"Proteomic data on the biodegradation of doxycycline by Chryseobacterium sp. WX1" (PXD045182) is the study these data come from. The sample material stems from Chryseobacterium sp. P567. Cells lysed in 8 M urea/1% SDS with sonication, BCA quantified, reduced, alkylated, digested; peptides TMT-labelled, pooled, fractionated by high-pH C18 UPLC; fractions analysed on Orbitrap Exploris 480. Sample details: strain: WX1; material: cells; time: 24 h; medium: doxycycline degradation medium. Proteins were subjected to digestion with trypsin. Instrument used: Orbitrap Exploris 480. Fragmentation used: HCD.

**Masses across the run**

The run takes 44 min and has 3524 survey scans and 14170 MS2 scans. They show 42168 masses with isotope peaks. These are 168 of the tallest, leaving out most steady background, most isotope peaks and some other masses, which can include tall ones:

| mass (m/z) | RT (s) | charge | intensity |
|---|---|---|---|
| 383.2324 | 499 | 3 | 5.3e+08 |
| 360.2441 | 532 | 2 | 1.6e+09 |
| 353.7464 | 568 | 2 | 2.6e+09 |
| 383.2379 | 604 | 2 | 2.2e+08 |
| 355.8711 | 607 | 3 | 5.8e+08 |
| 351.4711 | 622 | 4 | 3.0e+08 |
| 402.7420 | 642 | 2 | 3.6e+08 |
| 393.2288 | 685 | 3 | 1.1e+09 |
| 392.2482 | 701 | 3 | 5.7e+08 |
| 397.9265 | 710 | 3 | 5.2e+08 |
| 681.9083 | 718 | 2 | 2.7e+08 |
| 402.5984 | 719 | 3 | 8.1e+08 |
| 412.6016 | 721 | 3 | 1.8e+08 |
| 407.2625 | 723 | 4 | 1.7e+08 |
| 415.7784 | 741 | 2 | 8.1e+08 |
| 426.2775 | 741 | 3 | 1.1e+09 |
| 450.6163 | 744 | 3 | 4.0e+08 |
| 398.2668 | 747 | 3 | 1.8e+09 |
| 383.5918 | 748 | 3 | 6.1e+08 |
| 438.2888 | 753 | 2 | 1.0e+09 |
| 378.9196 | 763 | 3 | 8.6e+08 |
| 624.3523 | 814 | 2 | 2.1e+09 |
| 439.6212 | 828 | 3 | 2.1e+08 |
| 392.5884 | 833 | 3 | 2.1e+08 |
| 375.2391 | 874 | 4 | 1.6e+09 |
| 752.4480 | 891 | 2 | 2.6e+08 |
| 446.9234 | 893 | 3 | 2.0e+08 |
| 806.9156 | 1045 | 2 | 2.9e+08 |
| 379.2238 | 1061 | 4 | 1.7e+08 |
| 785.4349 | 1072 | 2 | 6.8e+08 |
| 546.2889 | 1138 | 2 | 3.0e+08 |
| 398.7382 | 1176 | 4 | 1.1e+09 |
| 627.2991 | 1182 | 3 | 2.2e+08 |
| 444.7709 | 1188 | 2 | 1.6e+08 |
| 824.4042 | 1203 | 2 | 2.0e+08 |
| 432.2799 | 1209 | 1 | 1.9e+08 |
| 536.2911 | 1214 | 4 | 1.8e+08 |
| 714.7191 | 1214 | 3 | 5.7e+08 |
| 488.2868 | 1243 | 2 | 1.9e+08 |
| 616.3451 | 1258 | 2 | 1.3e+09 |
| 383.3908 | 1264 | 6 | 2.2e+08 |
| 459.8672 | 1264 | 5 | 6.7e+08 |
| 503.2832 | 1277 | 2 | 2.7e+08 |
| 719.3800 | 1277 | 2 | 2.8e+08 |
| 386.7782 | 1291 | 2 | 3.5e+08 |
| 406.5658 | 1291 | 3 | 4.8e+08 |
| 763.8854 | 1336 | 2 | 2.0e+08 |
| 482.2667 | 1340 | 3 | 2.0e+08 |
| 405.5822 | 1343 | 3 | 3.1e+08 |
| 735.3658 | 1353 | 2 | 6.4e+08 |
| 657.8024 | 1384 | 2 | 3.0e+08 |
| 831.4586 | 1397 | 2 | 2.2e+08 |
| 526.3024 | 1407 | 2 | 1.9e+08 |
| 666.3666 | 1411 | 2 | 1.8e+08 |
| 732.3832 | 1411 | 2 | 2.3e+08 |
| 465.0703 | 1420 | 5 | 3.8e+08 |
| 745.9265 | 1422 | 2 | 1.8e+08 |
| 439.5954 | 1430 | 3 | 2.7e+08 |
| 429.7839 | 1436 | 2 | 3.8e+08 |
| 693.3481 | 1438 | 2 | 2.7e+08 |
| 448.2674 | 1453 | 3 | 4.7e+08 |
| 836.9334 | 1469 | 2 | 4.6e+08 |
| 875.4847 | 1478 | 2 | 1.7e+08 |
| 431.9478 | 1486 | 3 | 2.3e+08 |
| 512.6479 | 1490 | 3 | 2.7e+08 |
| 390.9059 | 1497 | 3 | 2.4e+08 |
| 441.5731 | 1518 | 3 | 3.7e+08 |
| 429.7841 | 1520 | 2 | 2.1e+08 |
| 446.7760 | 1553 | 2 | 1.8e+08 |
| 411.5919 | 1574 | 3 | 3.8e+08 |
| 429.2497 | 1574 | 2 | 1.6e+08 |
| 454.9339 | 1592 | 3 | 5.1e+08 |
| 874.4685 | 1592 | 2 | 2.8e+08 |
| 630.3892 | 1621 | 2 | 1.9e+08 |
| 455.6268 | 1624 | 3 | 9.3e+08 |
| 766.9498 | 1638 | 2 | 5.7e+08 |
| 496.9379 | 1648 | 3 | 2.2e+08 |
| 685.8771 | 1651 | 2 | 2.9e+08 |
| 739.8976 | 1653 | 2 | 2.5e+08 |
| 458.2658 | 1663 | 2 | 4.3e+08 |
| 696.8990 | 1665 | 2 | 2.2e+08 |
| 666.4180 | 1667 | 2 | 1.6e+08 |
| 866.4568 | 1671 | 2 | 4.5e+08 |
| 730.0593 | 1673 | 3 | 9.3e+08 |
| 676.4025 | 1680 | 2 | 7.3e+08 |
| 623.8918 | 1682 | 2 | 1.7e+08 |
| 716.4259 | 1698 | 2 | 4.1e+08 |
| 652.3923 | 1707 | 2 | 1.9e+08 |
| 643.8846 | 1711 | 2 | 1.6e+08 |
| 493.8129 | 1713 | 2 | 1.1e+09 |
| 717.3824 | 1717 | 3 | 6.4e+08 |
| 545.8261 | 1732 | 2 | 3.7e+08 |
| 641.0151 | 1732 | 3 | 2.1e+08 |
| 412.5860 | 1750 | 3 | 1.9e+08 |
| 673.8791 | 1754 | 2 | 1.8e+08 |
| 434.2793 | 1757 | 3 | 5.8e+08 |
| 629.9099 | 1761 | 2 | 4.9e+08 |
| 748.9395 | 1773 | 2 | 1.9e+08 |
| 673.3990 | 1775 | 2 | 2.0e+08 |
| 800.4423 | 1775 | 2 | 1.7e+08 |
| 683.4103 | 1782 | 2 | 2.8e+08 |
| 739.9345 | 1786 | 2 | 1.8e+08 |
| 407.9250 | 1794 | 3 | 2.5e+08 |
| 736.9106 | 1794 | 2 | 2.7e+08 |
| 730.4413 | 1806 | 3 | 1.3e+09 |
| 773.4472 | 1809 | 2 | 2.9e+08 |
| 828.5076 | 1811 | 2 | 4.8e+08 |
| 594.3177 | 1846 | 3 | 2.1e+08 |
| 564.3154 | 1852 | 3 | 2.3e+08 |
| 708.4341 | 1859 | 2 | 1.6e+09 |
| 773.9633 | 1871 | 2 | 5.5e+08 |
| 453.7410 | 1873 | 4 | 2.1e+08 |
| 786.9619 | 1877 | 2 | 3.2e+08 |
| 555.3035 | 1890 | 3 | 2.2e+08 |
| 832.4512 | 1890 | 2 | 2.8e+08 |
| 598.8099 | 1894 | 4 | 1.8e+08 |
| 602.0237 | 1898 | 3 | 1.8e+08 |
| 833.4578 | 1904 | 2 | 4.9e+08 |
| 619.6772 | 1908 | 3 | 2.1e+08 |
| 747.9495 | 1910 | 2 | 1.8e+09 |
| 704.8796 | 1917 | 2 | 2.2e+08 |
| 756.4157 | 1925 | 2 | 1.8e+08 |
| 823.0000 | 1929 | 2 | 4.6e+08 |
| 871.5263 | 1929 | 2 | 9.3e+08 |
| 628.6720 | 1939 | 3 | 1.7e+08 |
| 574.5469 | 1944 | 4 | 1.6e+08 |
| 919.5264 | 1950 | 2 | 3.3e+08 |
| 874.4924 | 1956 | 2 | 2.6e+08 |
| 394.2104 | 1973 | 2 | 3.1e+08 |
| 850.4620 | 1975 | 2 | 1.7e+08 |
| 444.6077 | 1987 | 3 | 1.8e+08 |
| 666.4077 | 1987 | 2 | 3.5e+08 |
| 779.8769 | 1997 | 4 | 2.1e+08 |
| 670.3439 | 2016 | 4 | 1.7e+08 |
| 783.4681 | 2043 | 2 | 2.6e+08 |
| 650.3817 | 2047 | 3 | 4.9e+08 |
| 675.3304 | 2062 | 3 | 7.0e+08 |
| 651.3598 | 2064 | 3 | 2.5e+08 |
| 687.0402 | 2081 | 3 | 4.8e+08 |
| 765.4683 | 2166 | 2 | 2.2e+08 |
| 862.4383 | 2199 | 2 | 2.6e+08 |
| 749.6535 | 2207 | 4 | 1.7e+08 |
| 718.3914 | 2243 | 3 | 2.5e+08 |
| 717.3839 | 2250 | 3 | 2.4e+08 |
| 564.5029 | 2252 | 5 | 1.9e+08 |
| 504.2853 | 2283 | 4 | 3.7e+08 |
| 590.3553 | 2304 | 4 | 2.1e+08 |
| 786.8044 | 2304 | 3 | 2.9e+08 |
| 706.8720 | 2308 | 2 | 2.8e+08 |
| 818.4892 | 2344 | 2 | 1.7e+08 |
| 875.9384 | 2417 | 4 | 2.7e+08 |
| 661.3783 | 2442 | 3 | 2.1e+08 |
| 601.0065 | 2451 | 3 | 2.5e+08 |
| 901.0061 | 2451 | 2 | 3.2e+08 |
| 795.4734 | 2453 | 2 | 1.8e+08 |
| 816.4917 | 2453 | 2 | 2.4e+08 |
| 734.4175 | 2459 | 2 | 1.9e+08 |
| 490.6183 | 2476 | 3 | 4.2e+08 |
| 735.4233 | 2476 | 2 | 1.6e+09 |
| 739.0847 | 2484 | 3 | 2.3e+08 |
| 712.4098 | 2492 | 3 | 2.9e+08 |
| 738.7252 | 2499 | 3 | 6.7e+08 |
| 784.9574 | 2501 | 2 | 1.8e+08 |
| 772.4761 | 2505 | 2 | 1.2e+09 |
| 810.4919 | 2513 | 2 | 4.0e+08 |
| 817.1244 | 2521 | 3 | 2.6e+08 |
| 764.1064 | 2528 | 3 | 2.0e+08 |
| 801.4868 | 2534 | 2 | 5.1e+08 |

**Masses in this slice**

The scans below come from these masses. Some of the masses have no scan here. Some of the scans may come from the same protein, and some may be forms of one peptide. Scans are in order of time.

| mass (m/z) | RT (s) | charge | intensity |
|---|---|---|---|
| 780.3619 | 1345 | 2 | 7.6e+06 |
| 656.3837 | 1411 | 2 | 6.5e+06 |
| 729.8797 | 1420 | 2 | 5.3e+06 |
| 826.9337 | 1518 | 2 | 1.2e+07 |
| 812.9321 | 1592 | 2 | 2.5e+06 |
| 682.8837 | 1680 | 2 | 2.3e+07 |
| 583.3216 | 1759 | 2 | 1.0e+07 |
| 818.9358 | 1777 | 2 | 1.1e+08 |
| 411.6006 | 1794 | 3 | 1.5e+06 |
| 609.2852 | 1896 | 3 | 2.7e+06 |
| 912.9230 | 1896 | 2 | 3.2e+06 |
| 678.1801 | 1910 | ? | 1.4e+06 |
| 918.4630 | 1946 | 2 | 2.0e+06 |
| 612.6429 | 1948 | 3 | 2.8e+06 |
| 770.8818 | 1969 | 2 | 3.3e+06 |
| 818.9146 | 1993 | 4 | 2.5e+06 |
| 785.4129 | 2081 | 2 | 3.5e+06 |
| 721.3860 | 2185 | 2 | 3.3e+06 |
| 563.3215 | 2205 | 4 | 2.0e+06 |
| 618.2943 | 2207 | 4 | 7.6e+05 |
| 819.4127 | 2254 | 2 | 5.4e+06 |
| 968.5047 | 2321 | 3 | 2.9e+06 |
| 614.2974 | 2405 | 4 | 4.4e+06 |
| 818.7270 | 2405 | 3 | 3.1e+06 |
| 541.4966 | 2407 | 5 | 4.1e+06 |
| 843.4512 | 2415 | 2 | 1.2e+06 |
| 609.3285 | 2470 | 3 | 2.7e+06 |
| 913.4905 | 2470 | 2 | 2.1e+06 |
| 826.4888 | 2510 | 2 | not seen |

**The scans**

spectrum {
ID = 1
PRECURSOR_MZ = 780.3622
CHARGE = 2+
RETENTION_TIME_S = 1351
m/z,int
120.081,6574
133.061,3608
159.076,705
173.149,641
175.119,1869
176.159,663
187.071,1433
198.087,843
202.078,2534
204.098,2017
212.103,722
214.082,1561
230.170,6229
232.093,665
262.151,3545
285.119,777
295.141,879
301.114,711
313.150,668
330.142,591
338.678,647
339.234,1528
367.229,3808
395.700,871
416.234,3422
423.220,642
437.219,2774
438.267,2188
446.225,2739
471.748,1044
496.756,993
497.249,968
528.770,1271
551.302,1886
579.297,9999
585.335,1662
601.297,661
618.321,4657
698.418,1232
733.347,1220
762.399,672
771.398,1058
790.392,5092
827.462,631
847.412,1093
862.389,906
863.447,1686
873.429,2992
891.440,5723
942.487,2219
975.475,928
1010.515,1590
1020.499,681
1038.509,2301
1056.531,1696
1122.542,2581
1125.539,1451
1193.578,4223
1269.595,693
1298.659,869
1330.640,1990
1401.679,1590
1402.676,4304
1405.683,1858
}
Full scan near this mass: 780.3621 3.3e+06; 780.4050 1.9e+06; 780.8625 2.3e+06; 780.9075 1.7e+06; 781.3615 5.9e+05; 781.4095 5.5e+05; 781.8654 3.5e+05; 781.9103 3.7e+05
Fragment ions:
120.081,imm. F
133.061,y1
187.071,y2-17
204.098,y2
214.082,int. SSG-18
230.170,cleaved tag
232.093,int. SSG
295.141,int. PNT-18
313.150,int. PNT
330.142,y4-18
416.234,b2
551.302,a3
579.297,b3
762.399,a5
790.392,b5
863.447,a6
873.429,b6-18
891.440,b6
1010.515,a7
1020.499,b7-18
1038.509,b7
1125.539,b8
1269.595,b10
Best candidate: [+229.1629]-GEYPNTFSSGSAN (99%)
From: OmpA family protein (EU348_05925, A0A411DK60, Chryseobacterium indologenes)

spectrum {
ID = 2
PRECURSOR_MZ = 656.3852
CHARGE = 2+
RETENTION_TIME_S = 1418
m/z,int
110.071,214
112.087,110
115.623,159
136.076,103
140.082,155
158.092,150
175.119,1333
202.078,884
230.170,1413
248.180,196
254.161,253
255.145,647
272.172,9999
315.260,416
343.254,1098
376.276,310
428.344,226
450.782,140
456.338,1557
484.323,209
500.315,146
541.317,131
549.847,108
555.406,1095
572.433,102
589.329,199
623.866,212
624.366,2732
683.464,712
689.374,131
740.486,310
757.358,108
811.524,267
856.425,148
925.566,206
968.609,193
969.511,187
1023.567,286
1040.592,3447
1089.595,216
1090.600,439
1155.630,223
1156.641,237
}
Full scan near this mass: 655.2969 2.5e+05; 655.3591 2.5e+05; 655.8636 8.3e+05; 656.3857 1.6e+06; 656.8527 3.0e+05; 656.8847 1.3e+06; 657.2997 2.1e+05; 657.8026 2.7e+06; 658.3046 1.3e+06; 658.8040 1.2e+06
Fragment ions:
112.087,imm. R-17
158.092,y1-17
175.119,y1
230.170,cleaved tag
254.161,y2-18
255.145,y2-17
272.172,y2
315.260,a1
343.254,b1
428.344,a2
456.338,b2
555.406,b3
683.464,b4
740.486,b5
757.358,y7
811.524,b6
856.425,y8
925.566,b7
969.511,y9
1023.567,b8-17
1040.592,b8
Best candidate: [+229.1629]-LIVQGANDPR (99%)
From: S9 family peptidase (EU348_11230, A0A411DMX8, Chryseobacterium indologenes)

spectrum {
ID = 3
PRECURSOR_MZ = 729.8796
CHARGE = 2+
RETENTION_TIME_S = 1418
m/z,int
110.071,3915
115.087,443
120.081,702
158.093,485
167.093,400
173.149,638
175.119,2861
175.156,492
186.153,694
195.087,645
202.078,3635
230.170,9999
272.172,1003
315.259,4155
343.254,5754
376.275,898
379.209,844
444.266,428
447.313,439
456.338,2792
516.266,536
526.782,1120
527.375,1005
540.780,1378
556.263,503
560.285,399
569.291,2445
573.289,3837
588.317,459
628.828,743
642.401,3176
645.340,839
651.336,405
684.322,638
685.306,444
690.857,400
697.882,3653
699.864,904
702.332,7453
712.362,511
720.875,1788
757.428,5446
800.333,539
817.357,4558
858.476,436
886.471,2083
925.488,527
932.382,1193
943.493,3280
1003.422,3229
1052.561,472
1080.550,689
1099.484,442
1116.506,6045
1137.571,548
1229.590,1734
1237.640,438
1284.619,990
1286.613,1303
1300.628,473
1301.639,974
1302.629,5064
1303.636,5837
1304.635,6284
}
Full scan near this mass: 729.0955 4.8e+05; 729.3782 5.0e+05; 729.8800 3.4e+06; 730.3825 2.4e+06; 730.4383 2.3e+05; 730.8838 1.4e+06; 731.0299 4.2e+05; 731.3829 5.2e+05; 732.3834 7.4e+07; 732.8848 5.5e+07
Fragment ions:
110.071,imm. H
120.081,imm. F
158.093,y1-17
167.093,int. GH-28
175.119,y1
195.087,int. GH
230.170,cleaved tag
315.259,a1
343.254,b1
379.209,y3
456.338,b2
516.266,y4
527.375,b3
540.780,b8^2
556.263,y5-17
560.285,b9-18^2
569.291,b9^2
573.289,y5
642.401,b4
684.322,y6-18
685.306,y6-17
702.332,y6
720.875,prec-18^2
757.428,b5
800.333,y7-17
817.357,y7
858.476,a6
886.471,b6
925.488,b7-18
932.382,y8
943.493,b7
1003.422,y9
1052.561,a8
1080.550,b8
1099.484,y10-17
1116.506,y10
1137.571,b9
Best candidate: [+229.1629]-ILADDEGHGFR (99%)
From: S9 family peptidase (EU348_11230, A0A411DMX8, Chryseobacterium indologenes)

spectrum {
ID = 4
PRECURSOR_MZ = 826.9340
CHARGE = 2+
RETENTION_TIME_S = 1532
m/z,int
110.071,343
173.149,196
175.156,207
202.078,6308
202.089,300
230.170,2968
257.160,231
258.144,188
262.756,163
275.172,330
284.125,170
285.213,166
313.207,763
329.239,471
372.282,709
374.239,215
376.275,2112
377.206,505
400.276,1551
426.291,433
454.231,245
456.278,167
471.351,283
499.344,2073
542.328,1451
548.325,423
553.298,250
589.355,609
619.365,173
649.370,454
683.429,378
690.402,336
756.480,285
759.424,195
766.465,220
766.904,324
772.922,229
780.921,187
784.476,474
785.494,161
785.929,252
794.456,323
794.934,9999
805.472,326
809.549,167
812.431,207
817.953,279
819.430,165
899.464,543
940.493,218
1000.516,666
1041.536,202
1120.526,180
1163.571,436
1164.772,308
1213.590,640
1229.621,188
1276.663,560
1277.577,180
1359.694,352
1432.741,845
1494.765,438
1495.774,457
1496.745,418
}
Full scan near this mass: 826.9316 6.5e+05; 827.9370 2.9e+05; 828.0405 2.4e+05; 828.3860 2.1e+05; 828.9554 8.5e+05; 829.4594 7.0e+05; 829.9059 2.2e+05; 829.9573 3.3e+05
Fragment ions:
230.170,cleaved tag
376.275,y1
377.206,b1
426.291,b2-64
548.325,y3
589.355,b3-64
649.370,y4
690.402,b4-64
794.934,prec-64^2
812.431,y5
899.464,y6
940.493,b6-64
1000.516,y7
1041.536,b7-64
1163.571,y8
1213.590,b9-64
1276.663,y9
1277.577,b9
Best candidate: [+229.1629]-M[+15.9949]IYTSYTGDK[+229.1629] (90%)
From: S9 family peptidase (EU348_11230, A0A411DMX8, Chryseobacterium indologenes)

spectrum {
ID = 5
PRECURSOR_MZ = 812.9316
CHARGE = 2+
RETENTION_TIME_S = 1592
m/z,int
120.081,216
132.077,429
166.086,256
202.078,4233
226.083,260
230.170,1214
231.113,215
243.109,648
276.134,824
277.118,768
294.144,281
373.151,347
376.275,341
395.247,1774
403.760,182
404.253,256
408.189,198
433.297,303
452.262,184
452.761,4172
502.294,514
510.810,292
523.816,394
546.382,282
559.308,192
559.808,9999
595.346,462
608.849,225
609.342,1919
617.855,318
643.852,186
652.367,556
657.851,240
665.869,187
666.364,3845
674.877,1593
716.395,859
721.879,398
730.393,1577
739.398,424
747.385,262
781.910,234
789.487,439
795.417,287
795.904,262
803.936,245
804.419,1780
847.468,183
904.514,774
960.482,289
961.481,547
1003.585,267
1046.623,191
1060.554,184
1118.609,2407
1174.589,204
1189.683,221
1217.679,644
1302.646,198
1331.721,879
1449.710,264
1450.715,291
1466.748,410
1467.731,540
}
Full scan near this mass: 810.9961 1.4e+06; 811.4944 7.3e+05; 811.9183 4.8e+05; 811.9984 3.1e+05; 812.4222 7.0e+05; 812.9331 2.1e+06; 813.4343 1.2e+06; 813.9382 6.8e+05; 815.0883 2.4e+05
Fragment ions:
120.081,imm. F
166.086,y1
230.170,cleaved tag
243.109,int. NQ
276.134,y2-18
277.118,y2-17
294.144,y2
408.189,y3
502.294,b5^2
559.808,b6^2
609.342,b7^2
657.851,b8-17^2
666.364,b8^2
721.879,b9-17^2
730.393,b9^2
789.487,b3
804.419,prec-17^2
904.514,b4
1003.585,b5
1118.609,b6
1189.683,a7
1217.679,b7
1331.721,b8
Best candidate: [+229.1629]-SK[+229.1629]DDVDVNQF (99%)
From: Bifunctional oligoribonuclease/PAP phosphatase NrnA (EU348_01815, A0A411DHV8, Chryseobacterium indologenes)

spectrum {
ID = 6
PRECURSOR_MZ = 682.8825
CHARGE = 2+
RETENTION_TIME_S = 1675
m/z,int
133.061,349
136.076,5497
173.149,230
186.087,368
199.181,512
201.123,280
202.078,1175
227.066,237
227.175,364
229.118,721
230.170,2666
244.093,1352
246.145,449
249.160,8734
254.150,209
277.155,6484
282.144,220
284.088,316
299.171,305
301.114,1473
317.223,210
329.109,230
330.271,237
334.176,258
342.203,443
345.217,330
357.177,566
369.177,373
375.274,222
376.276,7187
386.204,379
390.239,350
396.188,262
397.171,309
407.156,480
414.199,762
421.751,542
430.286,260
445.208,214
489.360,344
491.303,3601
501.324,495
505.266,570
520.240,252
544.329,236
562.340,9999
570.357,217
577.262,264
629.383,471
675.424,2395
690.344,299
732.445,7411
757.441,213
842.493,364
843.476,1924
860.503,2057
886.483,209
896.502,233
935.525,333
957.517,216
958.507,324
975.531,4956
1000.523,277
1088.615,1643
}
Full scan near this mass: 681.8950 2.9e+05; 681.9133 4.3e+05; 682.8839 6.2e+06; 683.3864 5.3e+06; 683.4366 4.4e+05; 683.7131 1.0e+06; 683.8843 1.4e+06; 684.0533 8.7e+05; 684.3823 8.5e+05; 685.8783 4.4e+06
Fragment ions:
136.076,imm. Y
186.087,int. QG
199.181,int. LI-28
201.123,int. ID-28
227.175,int. LI
229.118,int. ID
230.170,cleaved tag
244.093,int. DQ
249.160,a2
277.155,b2
299.171,int. QGI
301.114,int. DQG
342.203,int. LID
357.177,int. IDQ
376.276,y1
390.239,b3
414.199,int. IDQG
421.751,y6-18^2
491.303,y2
505.266,b4
544.329,y3-18
562.340,y3
675.424,y4
690.344,b6
732.445,y5
842.493,y6-18
843.476,y6-17
860.503,y6
957.517,y7-18
958.507,y7-17
975.531,y7
1088.615,y8
Best candidate: YLIDQGIADK[+229.1629] (99%)
From: S9 family peptidase (EU348_11230, A0A411DMX8, Chryseobacterium indologenes)

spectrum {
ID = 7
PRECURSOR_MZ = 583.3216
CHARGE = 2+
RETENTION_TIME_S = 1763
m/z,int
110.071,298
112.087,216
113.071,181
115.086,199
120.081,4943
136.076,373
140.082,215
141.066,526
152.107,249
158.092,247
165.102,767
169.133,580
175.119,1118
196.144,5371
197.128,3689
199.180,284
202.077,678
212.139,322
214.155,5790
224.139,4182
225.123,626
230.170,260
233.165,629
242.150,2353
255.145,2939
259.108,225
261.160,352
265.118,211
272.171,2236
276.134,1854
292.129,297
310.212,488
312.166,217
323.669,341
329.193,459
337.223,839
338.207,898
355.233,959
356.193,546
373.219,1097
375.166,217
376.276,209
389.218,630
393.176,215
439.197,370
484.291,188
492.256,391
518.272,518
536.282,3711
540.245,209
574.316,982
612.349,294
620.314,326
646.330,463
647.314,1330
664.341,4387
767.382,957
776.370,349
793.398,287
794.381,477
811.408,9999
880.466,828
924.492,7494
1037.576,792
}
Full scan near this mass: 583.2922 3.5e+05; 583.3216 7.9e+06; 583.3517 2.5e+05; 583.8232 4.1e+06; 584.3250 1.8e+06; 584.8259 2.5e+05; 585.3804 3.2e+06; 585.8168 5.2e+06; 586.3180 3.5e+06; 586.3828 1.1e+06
Fragment ions:
112.087,imm. R-17
120.081,imm. F
136.076,imm. Y
158.092,y1-17
175.119,y1
214.155,a2
224.139,b2-18
225.123,b2-17
233.165,int. IF-28
242.150,b2
255.145,y2-17
261.160,int. IF
265.118,int. YT
272.171,y2
276.134,int. FQ
292.129,int. QY
323.669,y5-18^2
337.223,b3-18
338.207,b3-17
355.233,b3
356.193,y3-17
373.219,y3
375.166,int. QYT-18
389.218,int. IFQ
393.176,int. QYT
439.197,int. FQY
484.291,b4-18
518.272,y4-18
536.282,y4
540.245,int. FQYT
574.316,prec-18^2
612.349,b5-18
646.330,y5-18
647.314,y5-17
664.341,y5
793.398,y6-18
794.381,y6-17
811.408,y6
924.492,y7
1037.576,y8
Best candidate: QLIFQYTPR (99%)
From: S9 family peptidase (EU348_11230, A0A411DMX8, Chryseobacterium indologenes)

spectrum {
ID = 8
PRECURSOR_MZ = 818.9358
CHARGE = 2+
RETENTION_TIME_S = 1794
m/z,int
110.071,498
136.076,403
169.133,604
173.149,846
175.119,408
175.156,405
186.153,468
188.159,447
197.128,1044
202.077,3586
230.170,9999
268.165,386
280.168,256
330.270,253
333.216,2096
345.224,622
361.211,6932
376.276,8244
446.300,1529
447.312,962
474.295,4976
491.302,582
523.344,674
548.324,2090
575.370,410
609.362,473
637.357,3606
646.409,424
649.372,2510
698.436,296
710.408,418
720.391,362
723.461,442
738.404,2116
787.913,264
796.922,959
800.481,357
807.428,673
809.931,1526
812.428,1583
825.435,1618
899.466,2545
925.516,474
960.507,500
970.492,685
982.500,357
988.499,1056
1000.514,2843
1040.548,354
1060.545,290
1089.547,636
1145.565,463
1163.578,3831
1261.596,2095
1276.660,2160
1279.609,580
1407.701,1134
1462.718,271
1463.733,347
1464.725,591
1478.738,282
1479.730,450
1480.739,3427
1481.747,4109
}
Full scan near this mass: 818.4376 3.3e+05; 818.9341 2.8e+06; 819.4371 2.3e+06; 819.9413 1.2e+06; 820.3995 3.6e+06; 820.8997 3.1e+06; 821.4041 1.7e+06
Relative to scan 4, this peptide measures about 16.00 Da lighter. The peaks in common include scan 4's y1, y3, y4, y5, y6, y7, y8 and y9. Shifted by that mass: scan 4's b1 to 361.211, b9 to 1261.596.
Fragment ions:
136.076,imm. Y
230.170,cleaved tag
333.216,a1
361.211,b1
376.276,y1
446.300,a2
474.295,b2
491.302,y2
548.324,y3
609.362,a3
637.357,b3
649.372,y4
710.408,a4
720.391,b4-18
738.404,b4
807.428,b5-18
809.931,prec-18^2
812.428,y5
825.435,b5
899.466,y6
960.507,a6
970.492,b6-18
982.500,y7-18
988.499,b6
1000.514,y7
1089.547,b7
1145.565,y8-18
1163.578,y8
1261.596,b9
1276.660,y9
Best candidate: [+229.1629]-MIYTSYTGDK[+229.1629] (99%)
From: S9 family peptidase (EU348_11230, A0A411DMX8, Chryseobacterium indologenes)

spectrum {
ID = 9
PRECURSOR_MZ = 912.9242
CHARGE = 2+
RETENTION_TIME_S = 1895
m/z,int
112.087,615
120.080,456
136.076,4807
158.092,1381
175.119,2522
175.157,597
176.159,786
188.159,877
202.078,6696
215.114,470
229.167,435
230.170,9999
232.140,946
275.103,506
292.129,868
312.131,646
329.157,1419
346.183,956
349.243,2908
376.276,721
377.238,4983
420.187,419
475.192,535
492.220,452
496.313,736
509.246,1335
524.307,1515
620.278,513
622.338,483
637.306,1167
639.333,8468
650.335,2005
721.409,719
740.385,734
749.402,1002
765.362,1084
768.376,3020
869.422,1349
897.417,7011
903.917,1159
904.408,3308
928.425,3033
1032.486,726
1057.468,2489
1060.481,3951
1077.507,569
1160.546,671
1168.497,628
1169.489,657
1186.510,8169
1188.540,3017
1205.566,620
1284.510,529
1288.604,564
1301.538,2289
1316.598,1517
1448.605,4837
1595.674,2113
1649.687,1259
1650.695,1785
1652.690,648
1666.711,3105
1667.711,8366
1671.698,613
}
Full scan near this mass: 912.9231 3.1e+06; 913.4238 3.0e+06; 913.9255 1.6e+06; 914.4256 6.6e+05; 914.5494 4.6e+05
Fragment ions:
112.087,imm. R-17
120.080,imm. F
136.076,imm. Y
158.092,y1-17
175.119,y1
215.114,y2-17
230.170,cleaved tag
232.140,y2
292.129,int. YQ
329.157,y3-17
346.183,y3
349.243,a1
377.238,b1
420.187,int. YQQ
492.220,y4-17
496.313,a2
509.246,y4
524.307,b2
620.278,y5-17
637.306,y5
639.333,b3
740.385,a4
765.362,y6
768.376,b4
869.422,a5
897.417,b5
903.917,prec-18^2
904.408,prec-17^2
928.425,y7
1032.486,a6
1057.468,y8
1060.481,b6
1160.546,a7
1168.497,y9-18
1169.489,y9-17
1186.510,y9
1188.540,b7
1284.510,y10-17
1288.604,a8
1301.538,y10
1316.598,b8
1448.605,y11
Best candidate: [+229.1629]-FFDEEYQQYNGR (99%)
From: Diacylglycerol kinase (EU348_09090, A0A411DU42, Chryseobacterium indologenes)

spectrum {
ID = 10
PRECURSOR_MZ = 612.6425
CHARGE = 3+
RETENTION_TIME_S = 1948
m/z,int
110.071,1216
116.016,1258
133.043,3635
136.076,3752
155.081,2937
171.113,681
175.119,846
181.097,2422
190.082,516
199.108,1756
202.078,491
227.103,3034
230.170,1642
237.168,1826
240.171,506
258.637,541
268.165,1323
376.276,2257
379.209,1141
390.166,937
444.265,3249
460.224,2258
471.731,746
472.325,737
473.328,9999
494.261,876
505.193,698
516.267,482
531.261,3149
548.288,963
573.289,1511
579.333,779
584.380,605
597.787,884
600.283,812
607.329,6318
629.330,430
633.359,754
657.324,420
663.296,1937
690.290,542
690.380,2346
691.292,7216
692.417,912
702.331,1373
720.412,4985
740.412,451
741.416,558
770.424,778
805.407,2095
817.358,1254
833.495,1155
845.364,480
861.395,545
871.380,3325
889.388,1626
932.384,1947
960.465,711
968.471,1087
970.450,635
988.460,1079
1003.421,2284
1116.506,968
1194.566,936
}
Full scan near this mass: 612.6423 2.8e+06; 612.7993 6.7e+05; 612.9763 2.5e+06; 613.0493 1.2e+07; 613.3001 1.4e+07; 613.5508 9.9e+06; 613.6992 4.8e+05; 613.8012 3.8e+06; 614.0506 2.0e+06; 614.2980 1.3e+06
Against scan 3, this peptide measures about 377.16 Da heavier. The peaks in common include scan 3's y3, y4, y5, y6, y7, y8, y9 and y10. Shifted by that mass: scan 3's b1 to 720.412 (b4 here), b2 to 833.495 (b5 here).
Fragment ions:
110.071,imm. H
136.076,imm. Y
175.119,y1
230.170,cleaved tag
258.637,y4^2
379.209,y3
444.265,b2
516.267,y4
573.289,y5
579.333,a3
607.329,b3
692.417,a4
702.331,y6
720.412,b4
817.358,y7
833.495,b5
932.384,y8
1003.421,y9
1116.506,y10
Best candidate: [+229.1629]-VN[+0.9840]YILADDEGHGFR (98%)
From: S9 family peptidase (EU348_11230, A0A411DMX8, Chryseobacterium indologenes)

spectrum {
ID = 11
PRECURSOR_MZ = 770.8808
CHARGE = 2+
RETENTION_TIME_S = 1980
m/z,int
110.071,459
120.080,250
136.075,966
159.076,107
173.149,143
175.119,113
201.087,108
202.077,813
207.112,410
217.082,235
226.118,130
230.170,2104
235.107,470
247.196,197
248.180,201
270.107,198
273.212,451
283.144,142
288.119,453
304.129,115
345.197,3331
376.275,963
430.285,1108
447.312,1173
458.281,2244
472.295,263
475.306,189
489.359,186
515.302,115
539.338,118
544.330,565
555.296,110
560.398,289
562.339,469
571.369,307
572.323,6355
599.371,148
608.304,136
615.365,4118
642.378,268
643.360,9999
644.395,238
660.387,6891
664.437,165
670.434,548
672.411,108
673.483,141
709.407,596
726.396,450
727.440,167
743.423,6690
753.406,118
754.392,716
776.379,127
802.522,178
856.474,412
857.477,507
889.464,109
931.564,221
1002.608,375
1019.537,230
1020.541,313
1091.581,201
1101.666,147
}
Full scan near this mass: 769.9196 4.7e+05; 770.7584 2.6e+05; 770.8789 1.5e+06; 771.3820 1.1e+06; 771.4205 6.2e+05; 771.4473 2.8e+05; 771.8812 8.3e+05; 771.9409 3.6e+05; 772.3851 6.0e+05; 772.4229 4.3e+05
Fragment ions:
120.080,imm. F
136.075,imm. Y
207.112,a2
230.170,cleaved tag
235.107,b2
304.129,b3-18
376.275,y1
430.285,y2-17
447.312,y2
544.330,y3-18
562.339,y3
709.407,y4
856.474,y5
1019.537,y6
Best candidate: YASEAYFFDAK[+229.1629] (90%)
From: S9 family peptidase (EU348_11230, A0A411DMX8, Chryseobacterium indologenes)

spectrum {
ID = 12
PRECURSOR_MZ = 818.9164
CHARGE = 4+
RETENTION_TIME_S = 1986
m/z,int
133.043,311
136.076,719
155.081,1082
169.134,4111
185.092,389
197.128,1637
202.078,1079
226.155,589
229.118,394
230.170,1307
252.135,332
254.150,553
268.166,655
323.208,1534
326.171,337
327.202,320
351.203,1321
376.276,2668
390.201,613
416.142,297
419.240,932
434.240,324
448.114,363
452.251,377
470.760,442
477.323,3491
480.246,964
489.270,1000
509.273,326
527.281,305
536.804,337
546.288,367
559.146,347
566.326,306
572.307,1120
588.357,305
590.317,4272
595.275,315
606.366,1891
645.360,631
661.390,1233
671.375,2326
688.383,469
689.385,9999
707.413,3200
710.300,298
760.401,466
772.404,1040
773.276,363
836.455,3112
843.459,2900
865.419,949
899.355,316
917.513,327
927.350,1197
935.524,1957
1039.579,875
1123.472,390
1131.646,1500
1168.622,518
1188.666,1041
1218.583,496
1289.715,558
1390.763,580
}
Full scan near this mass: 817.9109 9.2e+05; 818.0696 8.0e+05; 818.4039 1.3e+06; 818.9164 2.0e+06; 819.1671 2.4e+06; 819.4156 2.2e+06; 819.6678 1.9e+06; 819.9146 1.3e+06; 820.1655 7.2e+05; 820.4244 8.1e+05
Fragment ions:
133.043,imm. C(cam)
155.081,int. PG
169.134,int. VP-28
197.128,int. VP
229.118,int. VE
230.170,cleaved tag
252.135,int. PGP
254.150,int. VPG
268.166,int. PVA
326.171,int. PVE
351.203,int. VPGP
376.276,y1
390.201,b1
448.114,int. N[+0.9840]N[+0.9840]GC[+57.0215]
477.323,y2
480.246,int. PGPVE
489.270,b2
527.281,int. PVATTG
566.326,y8^2
572.307,b3-18
588.357,y3-18
590.317,b3
595.275,int. PGPVEN[+0.9840]
606.366,y3
645.360,y10^2
661.390,a4
671.375,b4-18
689.385,b4
707.413,y4
836.455,y5
843.459,b6
917.513,y6-18
935.524,y6
1039.579,b8
1131.646,y8
1168.622,b9
1188.666,y9
1289.715,y10
1390.763,y11
Best candidate: [+229.1629]-C[+57.0215]VTVPGPVEN[+0.9840]N[+0.9840]GC[+57.0215]PVATTGPVVETETK[+229.1629] (85%)
From: OmpA family protein (EU348_05925, A0A411DK60, Chryseobacterium indologenes)

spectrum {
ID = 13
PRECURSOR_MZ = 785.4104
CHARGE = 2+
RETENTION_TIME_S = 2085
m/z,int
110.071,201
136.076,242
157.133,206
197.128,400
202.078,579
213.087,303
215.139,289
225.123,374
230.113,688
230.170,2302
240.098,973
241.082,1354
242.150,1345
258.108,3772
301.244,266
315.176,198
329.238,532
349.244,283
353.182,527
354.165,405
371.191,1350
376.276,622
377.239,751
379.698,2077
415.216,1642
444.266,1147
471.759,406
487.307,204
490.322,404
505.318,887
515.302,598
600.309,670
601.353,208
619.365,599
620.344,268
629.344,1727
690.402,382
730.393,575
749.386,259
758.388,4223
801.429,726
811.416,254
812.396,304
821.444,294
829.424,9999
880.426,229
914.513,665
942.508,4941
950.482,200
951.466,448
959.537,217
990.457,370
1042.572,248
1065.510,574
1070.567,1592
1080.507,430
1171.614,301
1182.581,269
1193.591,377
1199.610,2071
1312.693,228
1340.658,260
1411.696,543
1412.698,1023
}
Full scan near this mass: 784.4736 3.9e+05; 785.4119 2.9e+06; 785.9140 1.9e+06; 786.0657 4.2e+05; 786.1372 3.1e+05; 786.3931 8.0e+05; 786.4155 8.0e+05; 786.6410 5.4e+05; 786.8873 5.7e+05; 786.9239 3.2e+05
Fragment ions:
230.170,cleaved tag
349.244,a1
376.276,y1
377.239,b1
487.307,y2-18
490.322,b2
505.318,y2
601.353,b3-18
619.365,b3
620.344,y3
690.402,b4
749.386,y4
821.444,b5
880.426,y5
950.482,b6
951.466,y6
1065.510,b7
1080.507,y7
1193.591,y8
Best candidate: [+229.1629]-FIEAMEDEK[+229.1629] (90%)
From: Bifunctional oligoribonuclease/PAP phosphatase NrnA (EU348_01815, A0A411DHV8, Chryseobacterium indologenes)

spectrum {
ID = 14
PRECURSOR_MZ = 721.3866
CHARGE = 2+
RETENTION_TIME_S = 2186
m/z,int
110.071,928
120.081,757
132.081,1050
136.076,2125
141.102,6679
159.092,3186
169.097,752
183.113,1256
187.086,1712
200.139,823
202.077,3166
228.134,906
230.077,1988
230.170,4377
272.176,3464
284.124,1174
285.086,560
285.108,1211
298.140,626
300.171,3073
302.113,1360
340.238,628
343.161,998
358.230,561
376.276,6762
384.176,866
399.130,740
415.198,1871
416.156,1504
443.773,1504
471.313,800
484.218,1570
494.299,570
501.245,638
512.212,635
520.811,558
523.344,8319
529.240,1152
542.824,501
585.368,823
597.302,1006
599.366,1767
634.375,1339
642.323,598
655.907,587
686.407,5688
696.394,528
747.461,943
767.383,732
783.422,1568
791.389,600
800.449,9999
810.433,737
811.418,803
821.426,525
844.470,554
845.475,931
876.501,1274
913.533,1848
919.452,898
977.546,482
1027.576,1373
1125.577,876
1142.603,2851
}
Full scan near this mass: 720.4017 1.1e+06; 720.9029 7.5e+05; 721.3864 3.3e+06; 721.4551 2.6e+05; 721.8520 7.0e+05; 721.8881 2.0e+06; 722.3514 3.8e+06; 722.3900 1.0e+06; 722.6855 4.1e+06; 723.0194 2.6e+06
Fragment ions:
120.081,imm. F
136.076,imm. Y
159.092,imm. W
200.139,int. NI-28
228.134,int. NI
230.077,int. DN
230.170,cleaved tag
272.176,a2
300.171,b2
302.113,int. WD
343.161,int. DNI
376.276,y1
415.198,b3
416.156,int. WDN
501.245,a4
512.212,b4-17
523.344,y2
529.240,b4
642.323,b5
686.407,y3
783.422,y4-17
800.449,y4
913.533,y5
1027.576,y6
1125.577,y7-17
1142.603,y7
Best candidate: LWDNINYFK[+229.1629] (99%)
From: Aminotransferase class I/II-fold pyridoxal phosphate-dependent enzyme (EU348_21135, A0A411DT26, Chryseobacterium indologenes)

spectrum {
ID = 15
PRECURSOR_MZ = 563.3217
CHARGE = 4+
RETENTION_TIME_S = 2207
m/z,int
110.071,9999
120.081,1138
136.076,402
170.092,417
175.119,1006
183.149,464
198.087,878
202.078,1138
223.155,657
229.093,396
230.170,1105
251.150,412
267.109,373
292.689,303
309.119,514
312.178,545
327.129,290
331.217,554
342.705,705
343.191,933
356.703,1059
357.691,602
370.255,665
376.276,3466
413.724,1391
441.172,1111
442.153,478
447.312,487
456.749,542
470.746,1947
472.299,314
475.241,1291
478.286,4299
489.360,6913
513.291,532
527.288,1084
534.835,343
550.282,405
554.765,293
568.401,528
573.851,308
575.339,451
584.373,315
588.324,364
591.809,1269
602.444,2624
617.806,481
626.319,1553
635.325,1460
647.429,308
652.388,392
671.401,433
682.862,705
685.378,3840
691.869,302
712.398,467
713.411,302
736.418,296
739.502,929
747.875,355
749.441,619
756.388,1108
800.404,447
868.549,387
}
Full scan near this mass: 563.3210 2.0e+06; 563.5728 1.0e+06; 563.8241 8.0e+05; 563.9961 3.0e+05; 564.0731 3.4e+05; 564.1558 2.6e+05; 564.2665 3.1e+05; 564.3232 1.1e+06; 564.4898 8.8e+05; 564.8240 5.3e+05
Fragment ions:
110.071,imm. H
120.081,imm. F
223.155,int. HI-28
229.093,int. NN
230.170,cleaved tag
251.150,int. HI
267.109,int. EH
331.217,b1
356.703,b4^2
370.255,y4^2
376.276,y1
413.724,b5^2
470.746,b6^2
478.286,b2
489.360,y2
527.288,b7^2
534.835,y7^2
550.282,b12^3
575.339,b3
591.809,b8^2
602.444,y3
626.319,b9-18^2
635.325,b9^2
682.862,b10-18^2
691.869,b10^2
712.398,b4
739.502,y4
747.875,b11-17^2
756.388,b11^2
868.549,y5
Best candidate: [+229.1629]-TFPHNNLESLEHILK[+229.1629] (99%)
From: Aminotransferase class I/II-fold pyridoxal phosphate-dependent enzyme (EU348_21135, A0A411DT26, Chryseobacterium indologenes)

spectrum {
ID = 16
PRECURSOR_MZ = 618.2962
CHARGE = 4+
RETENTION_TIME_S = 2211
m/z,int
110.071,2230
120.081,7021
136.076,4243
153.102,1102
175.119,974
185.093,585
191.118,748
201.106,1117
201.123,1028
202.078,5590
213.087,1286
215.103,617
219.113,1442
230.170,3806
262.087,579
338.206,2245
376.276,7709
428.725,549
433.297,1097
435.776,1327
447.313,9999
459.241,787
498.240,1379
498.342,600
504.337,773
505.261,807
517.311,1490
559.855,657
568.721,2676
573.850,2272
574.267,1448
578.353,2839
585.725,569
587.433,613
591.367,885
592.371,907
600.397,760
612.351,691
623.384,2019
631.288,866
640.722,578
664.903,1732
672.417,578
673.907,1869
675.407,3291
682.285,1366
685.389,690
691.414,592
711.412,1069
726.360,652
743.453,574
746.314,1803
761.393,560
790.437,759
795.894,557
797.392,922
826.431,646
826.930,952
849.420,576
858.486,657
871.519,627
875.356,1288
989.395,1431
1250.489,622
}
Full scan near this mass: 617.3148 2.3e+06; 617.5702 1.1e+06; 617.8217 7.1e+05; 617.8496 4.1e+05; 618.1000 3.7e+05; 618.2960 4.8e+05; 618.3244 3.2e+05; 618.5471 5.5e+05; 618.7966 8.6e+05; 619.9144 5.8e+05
Fragment ions:
120.081,imm. F
185.093,int. DP-28
191.118,int. FA-28
213.087,int. DP
215.103,int. VD
219.113,int. FA
230.170,cleaved tag
262.087,int. NM[+15.9949]
338.206,y4^2
376.276,y1
447.313,y2
459.241,b2
574.267,b3
578.353,y3
631.288,b4
675.407,y4
746.314,b5
790.437,y5
875.356,b6
989.395,b7
1250.489,b9
Best candidate: [+229.1629]-DNN[+0.9840]GDENM[+15.9949]NIFAVDPMAK[+229.1629] (98%)
From: a variant or close relative of S9 family peptidase (EU348_11230, A0A411DMX8, Chryseobacterium indologenes)

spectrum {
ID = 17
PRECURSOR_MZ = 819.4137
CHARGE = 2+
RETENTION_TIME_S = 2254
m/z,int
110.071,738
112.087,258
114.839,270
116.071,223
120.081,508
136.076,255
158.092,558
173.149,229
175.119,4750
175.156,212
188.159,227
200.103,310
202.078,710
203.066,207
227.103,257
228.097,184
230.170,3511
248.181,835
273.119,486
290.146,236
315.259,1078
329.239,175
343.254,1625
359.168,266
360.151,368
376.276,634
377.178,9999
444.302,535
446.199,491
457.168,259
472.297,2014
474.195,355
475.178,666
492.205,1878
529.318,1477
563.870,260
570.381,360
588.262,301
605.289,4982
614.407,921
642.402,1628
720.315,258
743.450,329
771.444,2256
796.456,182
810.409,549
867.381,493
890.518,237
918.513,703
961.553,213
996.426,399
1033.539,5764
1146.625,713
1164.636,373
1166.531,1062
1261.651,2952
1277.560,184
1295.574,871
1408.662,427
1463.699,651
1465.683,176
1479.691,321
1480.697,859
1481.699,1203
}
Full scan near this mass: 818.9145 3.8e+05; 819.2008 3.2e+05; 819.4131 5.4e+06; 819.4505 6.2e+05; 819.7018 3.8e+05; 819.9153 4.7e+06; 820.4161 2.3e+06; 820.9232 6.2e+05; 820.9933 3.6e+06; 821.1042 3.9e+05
Fragment ions:
112.087,imm. R-17
120.081,imm. F
158.092,y1-17
175.119,y1
203.066,int. N[+0.9840]S
230.170,cleaved tag
273.119,y2-17
290.146,y2
315.259,a1
343.254,b1
359.168,y3-18
360.151,y3-17
377.178,y3
444.302,a2
472.297,b2
474.195,y4-18
475.178,y4-17
492.205,y4
529.318,b3
588.262,y5-17
605.289,y5
614.407,a4
642.402,b4
720.315,y6
743.450,a5
771.444,b5
810.409,prec-18^2
867.381,y7
890.518,a6
918.513,b6
996.426,y8
1033.539,b7
1146.625,b8
1166.531,y10
1261.651,b9
1277.560,y11-18
1295.574,y11
1463.699,b11
Best candidate: [+229.1629]-LEGIEFDLN[+0.9840]SDR (99%)
From: OmpA family protein (EU348_05925, A0A411DK60, Chryseobacterium indologenes)

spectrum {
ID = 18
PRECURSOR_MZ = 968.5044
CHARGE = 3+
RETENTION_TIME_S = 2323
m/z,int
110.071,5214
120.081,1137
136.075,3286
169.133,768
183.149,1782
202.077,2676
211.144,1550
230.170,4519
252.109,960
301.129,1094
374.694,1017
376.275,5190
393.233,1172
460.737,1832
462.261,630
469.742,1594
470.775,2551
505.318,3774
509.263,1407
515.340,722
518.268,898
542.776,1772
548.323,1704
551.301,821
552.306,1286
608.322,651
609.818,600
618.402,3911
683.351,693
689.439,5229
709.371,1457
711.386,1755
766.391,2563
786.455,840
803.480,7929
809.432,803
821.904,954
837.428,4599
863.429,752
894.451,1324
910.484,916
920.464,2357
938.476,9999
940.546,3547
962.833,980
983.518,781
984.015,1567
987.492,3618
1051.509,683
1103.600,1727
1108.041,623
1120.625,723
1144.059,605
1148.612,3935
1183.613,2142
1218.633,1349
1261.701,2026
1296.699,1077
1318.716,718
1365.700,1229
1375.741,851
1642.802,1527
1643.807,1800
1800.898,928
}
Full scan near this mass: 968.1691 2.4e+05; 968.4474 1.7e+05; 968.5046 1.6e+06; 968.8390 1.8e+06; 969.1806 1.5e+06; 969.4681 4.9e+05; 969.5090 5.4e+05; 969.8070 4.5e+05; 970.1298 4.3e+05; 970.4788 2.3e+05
Fragment ions:
110.071,imm. H
120.081,imm. F
136.075,imm. Y
183.149,int. PL-28
211.144,int. PL
230.170,cleaved tag
252.109,int. HN
301.129,int. YH
376.275,y1
393.233,b1
462.261,y6-17^2
470.775,y6^2
505.318,y2
551.301,b3
552.306,y7^2
608.322,b4
609.818,y8^2
618.402,y3
683.351,y9^2
689.439,y4
709.371,b5
766.391,b6
786.455,y5-17
803.480,y5
809.432,a7
821.904,y12^2
837.428,b7
910.484,a8
920.464,b8-18
938.476,b8
940.546,y6
962.833,prec-17^3
983.518,y15^2
984.015,y15^2 iso1
1103.600,y7
1108.041,b19^2
1120.625,a10
1148.612,b10
1218.633,y8
1261.701,b11
1318.716,b12
1365.700,y9
1375.741,b13
1642.802,y12
1643.807,y12 iso1
1800.898,b16
Best candidate: [+229.1629]-YGTGTGATPLIGGYFDYHNALEK[+229.1629] (99%)
From: Aminotransferase class I/II-fold pyridoxal phosphate-dependent enzyme (EU348_21135, A0A411DT26, Chryseobacterium indologenes)

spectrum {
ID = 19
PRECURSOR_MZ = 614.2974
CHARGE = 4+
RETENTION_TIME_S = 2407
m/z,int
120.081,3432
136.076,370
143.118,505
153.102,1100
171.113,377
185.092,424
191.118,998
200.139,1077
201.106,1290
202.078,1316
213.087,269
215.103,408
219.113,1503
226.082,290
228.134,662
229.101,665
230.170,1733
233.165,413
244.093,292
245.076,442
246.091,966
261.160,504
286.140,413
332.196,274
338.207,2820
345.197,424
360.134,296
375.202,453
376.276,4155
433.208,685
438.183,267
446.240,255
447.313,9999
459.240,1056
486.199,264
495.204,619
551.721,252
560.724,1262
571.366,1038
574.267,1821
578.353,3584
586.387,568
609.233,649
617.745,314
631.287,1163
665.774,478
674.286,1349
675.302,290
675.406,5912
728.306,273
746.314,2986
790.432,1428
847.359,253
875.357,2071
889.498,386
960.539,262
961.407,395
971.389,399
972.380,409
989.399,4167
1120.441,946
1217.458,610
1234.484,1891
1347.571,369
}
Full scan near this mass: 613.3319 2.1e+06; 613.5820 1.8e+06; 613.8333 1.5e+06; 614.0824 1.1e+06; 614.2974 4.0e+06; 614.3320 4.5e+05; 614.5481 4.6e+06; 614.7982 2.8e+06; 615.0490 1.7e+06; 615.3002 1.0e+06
Compared with scan 16, this peptide measures about 16.00 Da lighter. Shared peaks include scan 16's b6, b7, y1, y2, y3, y4, y4^2 and y5. Shifted by that mass: scan 16's b9 to 1234.484.
Fragment ions:
120.081,imm. F
143.118,int. AV-28
171.113,int. AV
185.092,int. DP-28
191.118,int. FA-28
200.139,int. NI-28
201.106,int. PM-28
213.087,int. DP
215.103,int. VD
219.113,int. FA
226.082,int. EN-18
228.134,int. NI
229.101,int. PM
230.170,cleaved tag
233.165,int. IF-28
244.093,int. EN
245.076,int. DE
246.091,int. NM
261.160,int. IF
286.140,int. AVD
332.196,int. IFA
338.207,y4^2
345.197,b1
360.134,int. NMN
375.202,int. NIF
376.276,y1
433.208,int. FAVD
446.240,int. NIFA
447.313,y2
459.240,b2
574.267,b3
578.353,y3
631.287,b4
675.406,y4
728.306,b5-18
746.314,b5
790.432,y5
847.359,a6
875.357,b6
889.498,y6
960.539,y7
961.407,a7
971.389,b7-18
972.380,b7-17
989.399,b7
1120.441,b8
1217.458,b9-17
1234.484,b9
1347.571,b10
Best candidate: [+229.1629]-DNN[+0.9840]GDENMNIFAVDPMAK[+229.1629] (98%)
From: a variant or close relative of S9 family peptidase (EU348_11230, A0A411DMX8, Chryseobacterium indologenes)

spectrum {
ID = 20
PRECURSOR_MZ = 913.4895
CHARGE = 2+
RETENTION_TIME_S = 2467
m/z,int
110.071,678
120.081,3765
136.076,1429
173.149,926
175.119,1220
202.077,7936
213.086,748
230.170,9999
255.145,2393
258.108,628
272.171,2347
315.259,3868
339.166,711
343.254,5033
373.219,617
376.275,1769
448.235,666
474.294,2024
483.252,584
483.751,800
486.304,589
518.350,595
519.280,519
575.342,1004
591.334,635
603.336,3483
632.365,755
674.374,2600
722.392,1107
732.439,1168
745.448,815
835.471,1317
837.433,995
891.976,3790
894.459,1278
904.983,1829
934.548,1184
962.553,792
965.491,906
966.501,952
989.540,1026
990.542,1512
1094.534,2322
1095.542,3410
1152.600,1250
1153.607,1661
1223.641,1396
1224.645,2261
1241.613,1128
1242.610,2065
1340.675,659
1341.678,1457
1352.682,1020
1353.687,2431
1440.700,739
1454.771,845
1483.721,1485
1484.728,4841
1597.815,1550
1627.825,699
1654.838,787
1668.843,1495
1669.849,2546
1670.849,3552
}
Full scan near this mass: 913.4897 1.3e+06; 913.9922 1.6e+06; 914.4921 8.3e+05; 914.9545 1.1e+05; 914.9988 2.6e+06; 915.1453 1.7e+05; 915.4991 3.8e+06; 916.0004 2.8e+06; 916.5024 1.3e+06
Fragment ions:
120.081,imm. F
136.076,imm. Y
175.119,y1
230.170,cleaved tag
255.145,y2-17
258.108,int. GAE
272.171,y2
315.259,a1
343.254,b1
373.219,y3
474.294,b2
486.304,y4
575.342,a3
603.336,b3
674.374,b4
732.439,y6
837.433,b5
894.459,b6
904.983,prec-17^2
965.491,b7
966.501,b7 iso1
989.540,y9
1094.534,b8
1152.600,y10
1153.607,y10 iso1
1223.641,y11
1241.613,b9
1340.675,b10
1352.682,y12
1483.721,y13
Best candidate: [+229.1629]-IMEAYGAEFVLTPR (99%)
From: Cysteine synthase (cysK, A0A411DL67, Chryseobacterium indologenes)

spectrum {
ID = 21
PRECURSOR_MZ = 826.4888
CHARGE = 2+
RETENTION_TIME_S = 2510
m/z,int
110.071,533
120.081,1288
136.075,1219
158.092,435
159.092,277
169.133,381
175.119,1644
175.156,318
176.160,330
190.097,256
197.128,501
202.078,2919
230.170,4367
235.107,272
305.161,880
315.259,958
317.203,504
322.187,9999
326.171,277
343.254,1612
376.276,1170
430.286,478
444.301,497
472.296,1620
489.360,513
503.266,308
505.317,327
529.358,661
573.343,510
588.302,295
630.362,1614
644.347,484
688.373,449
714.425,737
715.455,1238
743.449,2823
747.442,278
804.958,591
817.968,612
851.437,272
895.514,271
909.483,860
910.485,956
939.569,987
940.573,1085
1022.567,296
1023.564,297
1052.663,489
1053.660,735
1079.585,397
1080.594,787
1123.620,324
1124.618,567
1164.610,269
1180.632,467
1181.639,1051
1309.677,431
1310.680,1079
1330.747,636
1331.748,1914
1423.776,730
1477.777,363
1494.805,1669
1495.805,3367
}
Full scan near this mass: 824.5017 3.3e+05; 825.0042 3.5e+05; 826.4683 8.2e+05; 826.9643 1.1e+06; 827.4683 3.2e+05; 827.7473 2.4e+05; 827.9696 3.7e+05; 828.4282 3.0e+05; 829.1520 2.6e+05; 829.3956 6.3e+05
Fragment ions:
120.081,imm. F
230.170,cleaved tag
317.203,b1
376.276,y1
430.286,b2
505.317,y2
529.358,b3
747.442,y4
817.968,prec-17^2
1022.567,y6
1023.564,y6 iso1
1123.620,y7
Best candidate: [+229.1629]-SLVTQFLEEK[+229.1629] (90%)
From: 3'-phosphoesterase (EU348_02010, A0A411DI19, Chryseobacterium indologenes)

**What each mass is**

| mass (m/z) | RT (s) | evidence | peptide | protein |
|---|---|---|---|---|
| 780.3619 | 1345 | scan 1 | [+229.1629]-GEYPNTFSSGSAN | OmpA family protein (A0A411DK60) |
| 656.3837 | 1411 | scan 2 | [+229.1629]-LIVQGANDPR | S9 family peptidase (A0A411DMX8) |
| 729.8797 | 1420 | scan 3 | [+229.1629]-ILADDEGHGFR | S9 family peptidase (A0A411DMX8) |
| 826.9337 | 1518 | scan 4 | [+229.1629]-M[+15.9949]IYTSYTGDK[+229.1629] | S9 family peptidase (A0A411DMX8) |
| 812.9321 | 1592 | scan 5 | [+229.1629]-SK[+229.1629]DDVDVNQF | Bifunctional oligoribonuclease/PAP phosphatase NrnA (A0A411DHV8) |
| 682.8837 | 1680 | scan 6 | YLIDQGIADK[+229.1629] | S9 family peptidase (A0A411DMX8) |
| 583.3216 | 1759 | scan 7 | QLIFQYTPR | S9 family peptidase (A0A411DMX8) |
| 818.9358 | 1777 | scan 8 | [+229.1629]-MIYTSYTGDK[+229.1629] | S9 family peptidase (A0A411DMX8) |
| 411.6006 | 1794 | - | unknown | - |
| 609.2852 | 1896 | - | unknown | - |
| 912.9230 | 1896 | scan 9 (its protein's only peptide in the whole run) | [+229.1629]-FFDEEYQQYNGR | Diacylglycerol kinase (A0A411DU42) (rests on one peptide) |
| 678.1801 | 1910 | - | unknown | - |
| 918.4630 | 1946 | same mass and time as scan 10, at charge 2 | [+229.1629]-VN[+0.9840]YILADDEGHGFR | S9 family peptidase (A0A411DMX8) |
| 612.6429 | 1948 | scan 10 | [+229.1629]-VN[+0.9840]YILADDEGHGFR | S9 family peptidase (A0A411DMX8) |
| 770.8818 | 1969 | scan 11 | YASEAYFFDAK[+229.1629] | S9 family peptidase (A0A411DMX8) |
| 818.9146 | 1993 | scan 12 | [+229.1629]-C[+57.0215]VTVPGPVEN[+0.9840]N[+0.9840]GC[+57.0215]PVATTGPVVETETK[+229.1629] | OmpA family protein (A0A411DK60) |
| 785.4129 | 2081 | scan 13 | [+229.1629]-FIEAMEDEK[+229.1629] | Bifunctional oligoribonuclease/PAP phosphatase NrnA (A0A411DHV8) |
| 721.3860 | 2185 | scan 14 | LWDNINYFK[+229.1629] | Aminotransferase class I/II-fold pyridoxal phosphate-dependent enzyme (A0A411DT26) |
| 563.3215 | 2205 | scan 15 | [+229.1629]-TFPHNNLESLEHILK[+229.1629] | Aminotransferase class I/II-fold pyridoxal phosphate-dependent enzyme (A0A411DT26) |
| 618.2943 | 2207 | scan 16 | [+229.1629]-DNN[+0.9840]GDENM[+15.9949]NIFAVDPMAK[+229.1629] | a variant or close relative of S9 family peptidase (A0A411DMX8) |
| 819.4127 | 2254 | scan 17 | [+229.1629]-LEGIEFDLN[+0.9840]SDR | OmpA family protein (A0A411DK60) |
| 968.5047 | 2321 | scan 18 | [+229.1629]-YGTGTGATPLIGGYFDYHNALEK[+229.1629] | Aminotransferase class I/II-fold pyridoxal phosphate-dependent enzyme (A0A411DT26) |
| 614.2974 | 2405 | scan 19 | [+229.1629]-DNN[+0.9840]GDENMNIFAVDPMAK[+229.1629] | a variant or close relative of S9 family peptidase (A0A411DMX8) |
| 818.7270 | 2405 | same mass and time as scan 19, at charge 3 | [+229.1629]-DNN[+0.9840]GDENMNIFAVDPMAK[+229.1629] | a variant or close relative of S9 family peptidase (A0A411DMX8) |
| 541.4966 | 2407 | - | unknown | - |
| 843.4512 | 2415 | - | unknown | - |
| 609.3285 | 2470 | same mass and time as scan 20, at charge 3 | [+229.1629]-IMEAYGAEFVLTPR | cysK |
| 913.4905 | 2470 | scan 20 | [+229.1629]-IMEAYGAEFVLTPR | cysK |
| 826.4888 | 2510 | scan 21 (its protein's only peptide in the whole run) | [+229.1629]-SLVTQFLEEK[+229.1629] | 3'-phosphoesterase (A0A411DI19) (rests on one peptide) |

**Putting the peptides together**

- Scans 1, 12 and 17: 3 peptides of OmpA family protein (EU348_05925, A0A411DK60, Chryseobacterium indologenes). These scans cover residues 29-41 and 341-379 of its 479 residues.
- Scans 2, 3, 4, 6, 7, 8, 10, 11, 16 and 19: 8 peptides of S9 family peptidase (EU348_11230, A0A411DMX8, Chryseobacterium indologenes) or of its close relatives.
- Scans 5 and 13: 2 peptides of Bifunctional oligoribonuclease/PAP phosphatase NrnA (EU348_01815, A0A411DHV8, Chryseobacterium indologenes). These scans cover residues 147-155 and 287-296 of its 334 residues.
- Scans 14, 15 and 18: 3 peptides of Aminotransferase class I/II-fold pyridoxal phosphate-dependent enzyme (EU348_21135, A0A411DT26, Chryseobacterium indologenes). These scans cover residues 94-116, 174-188 and 321-329 of its 418 residues.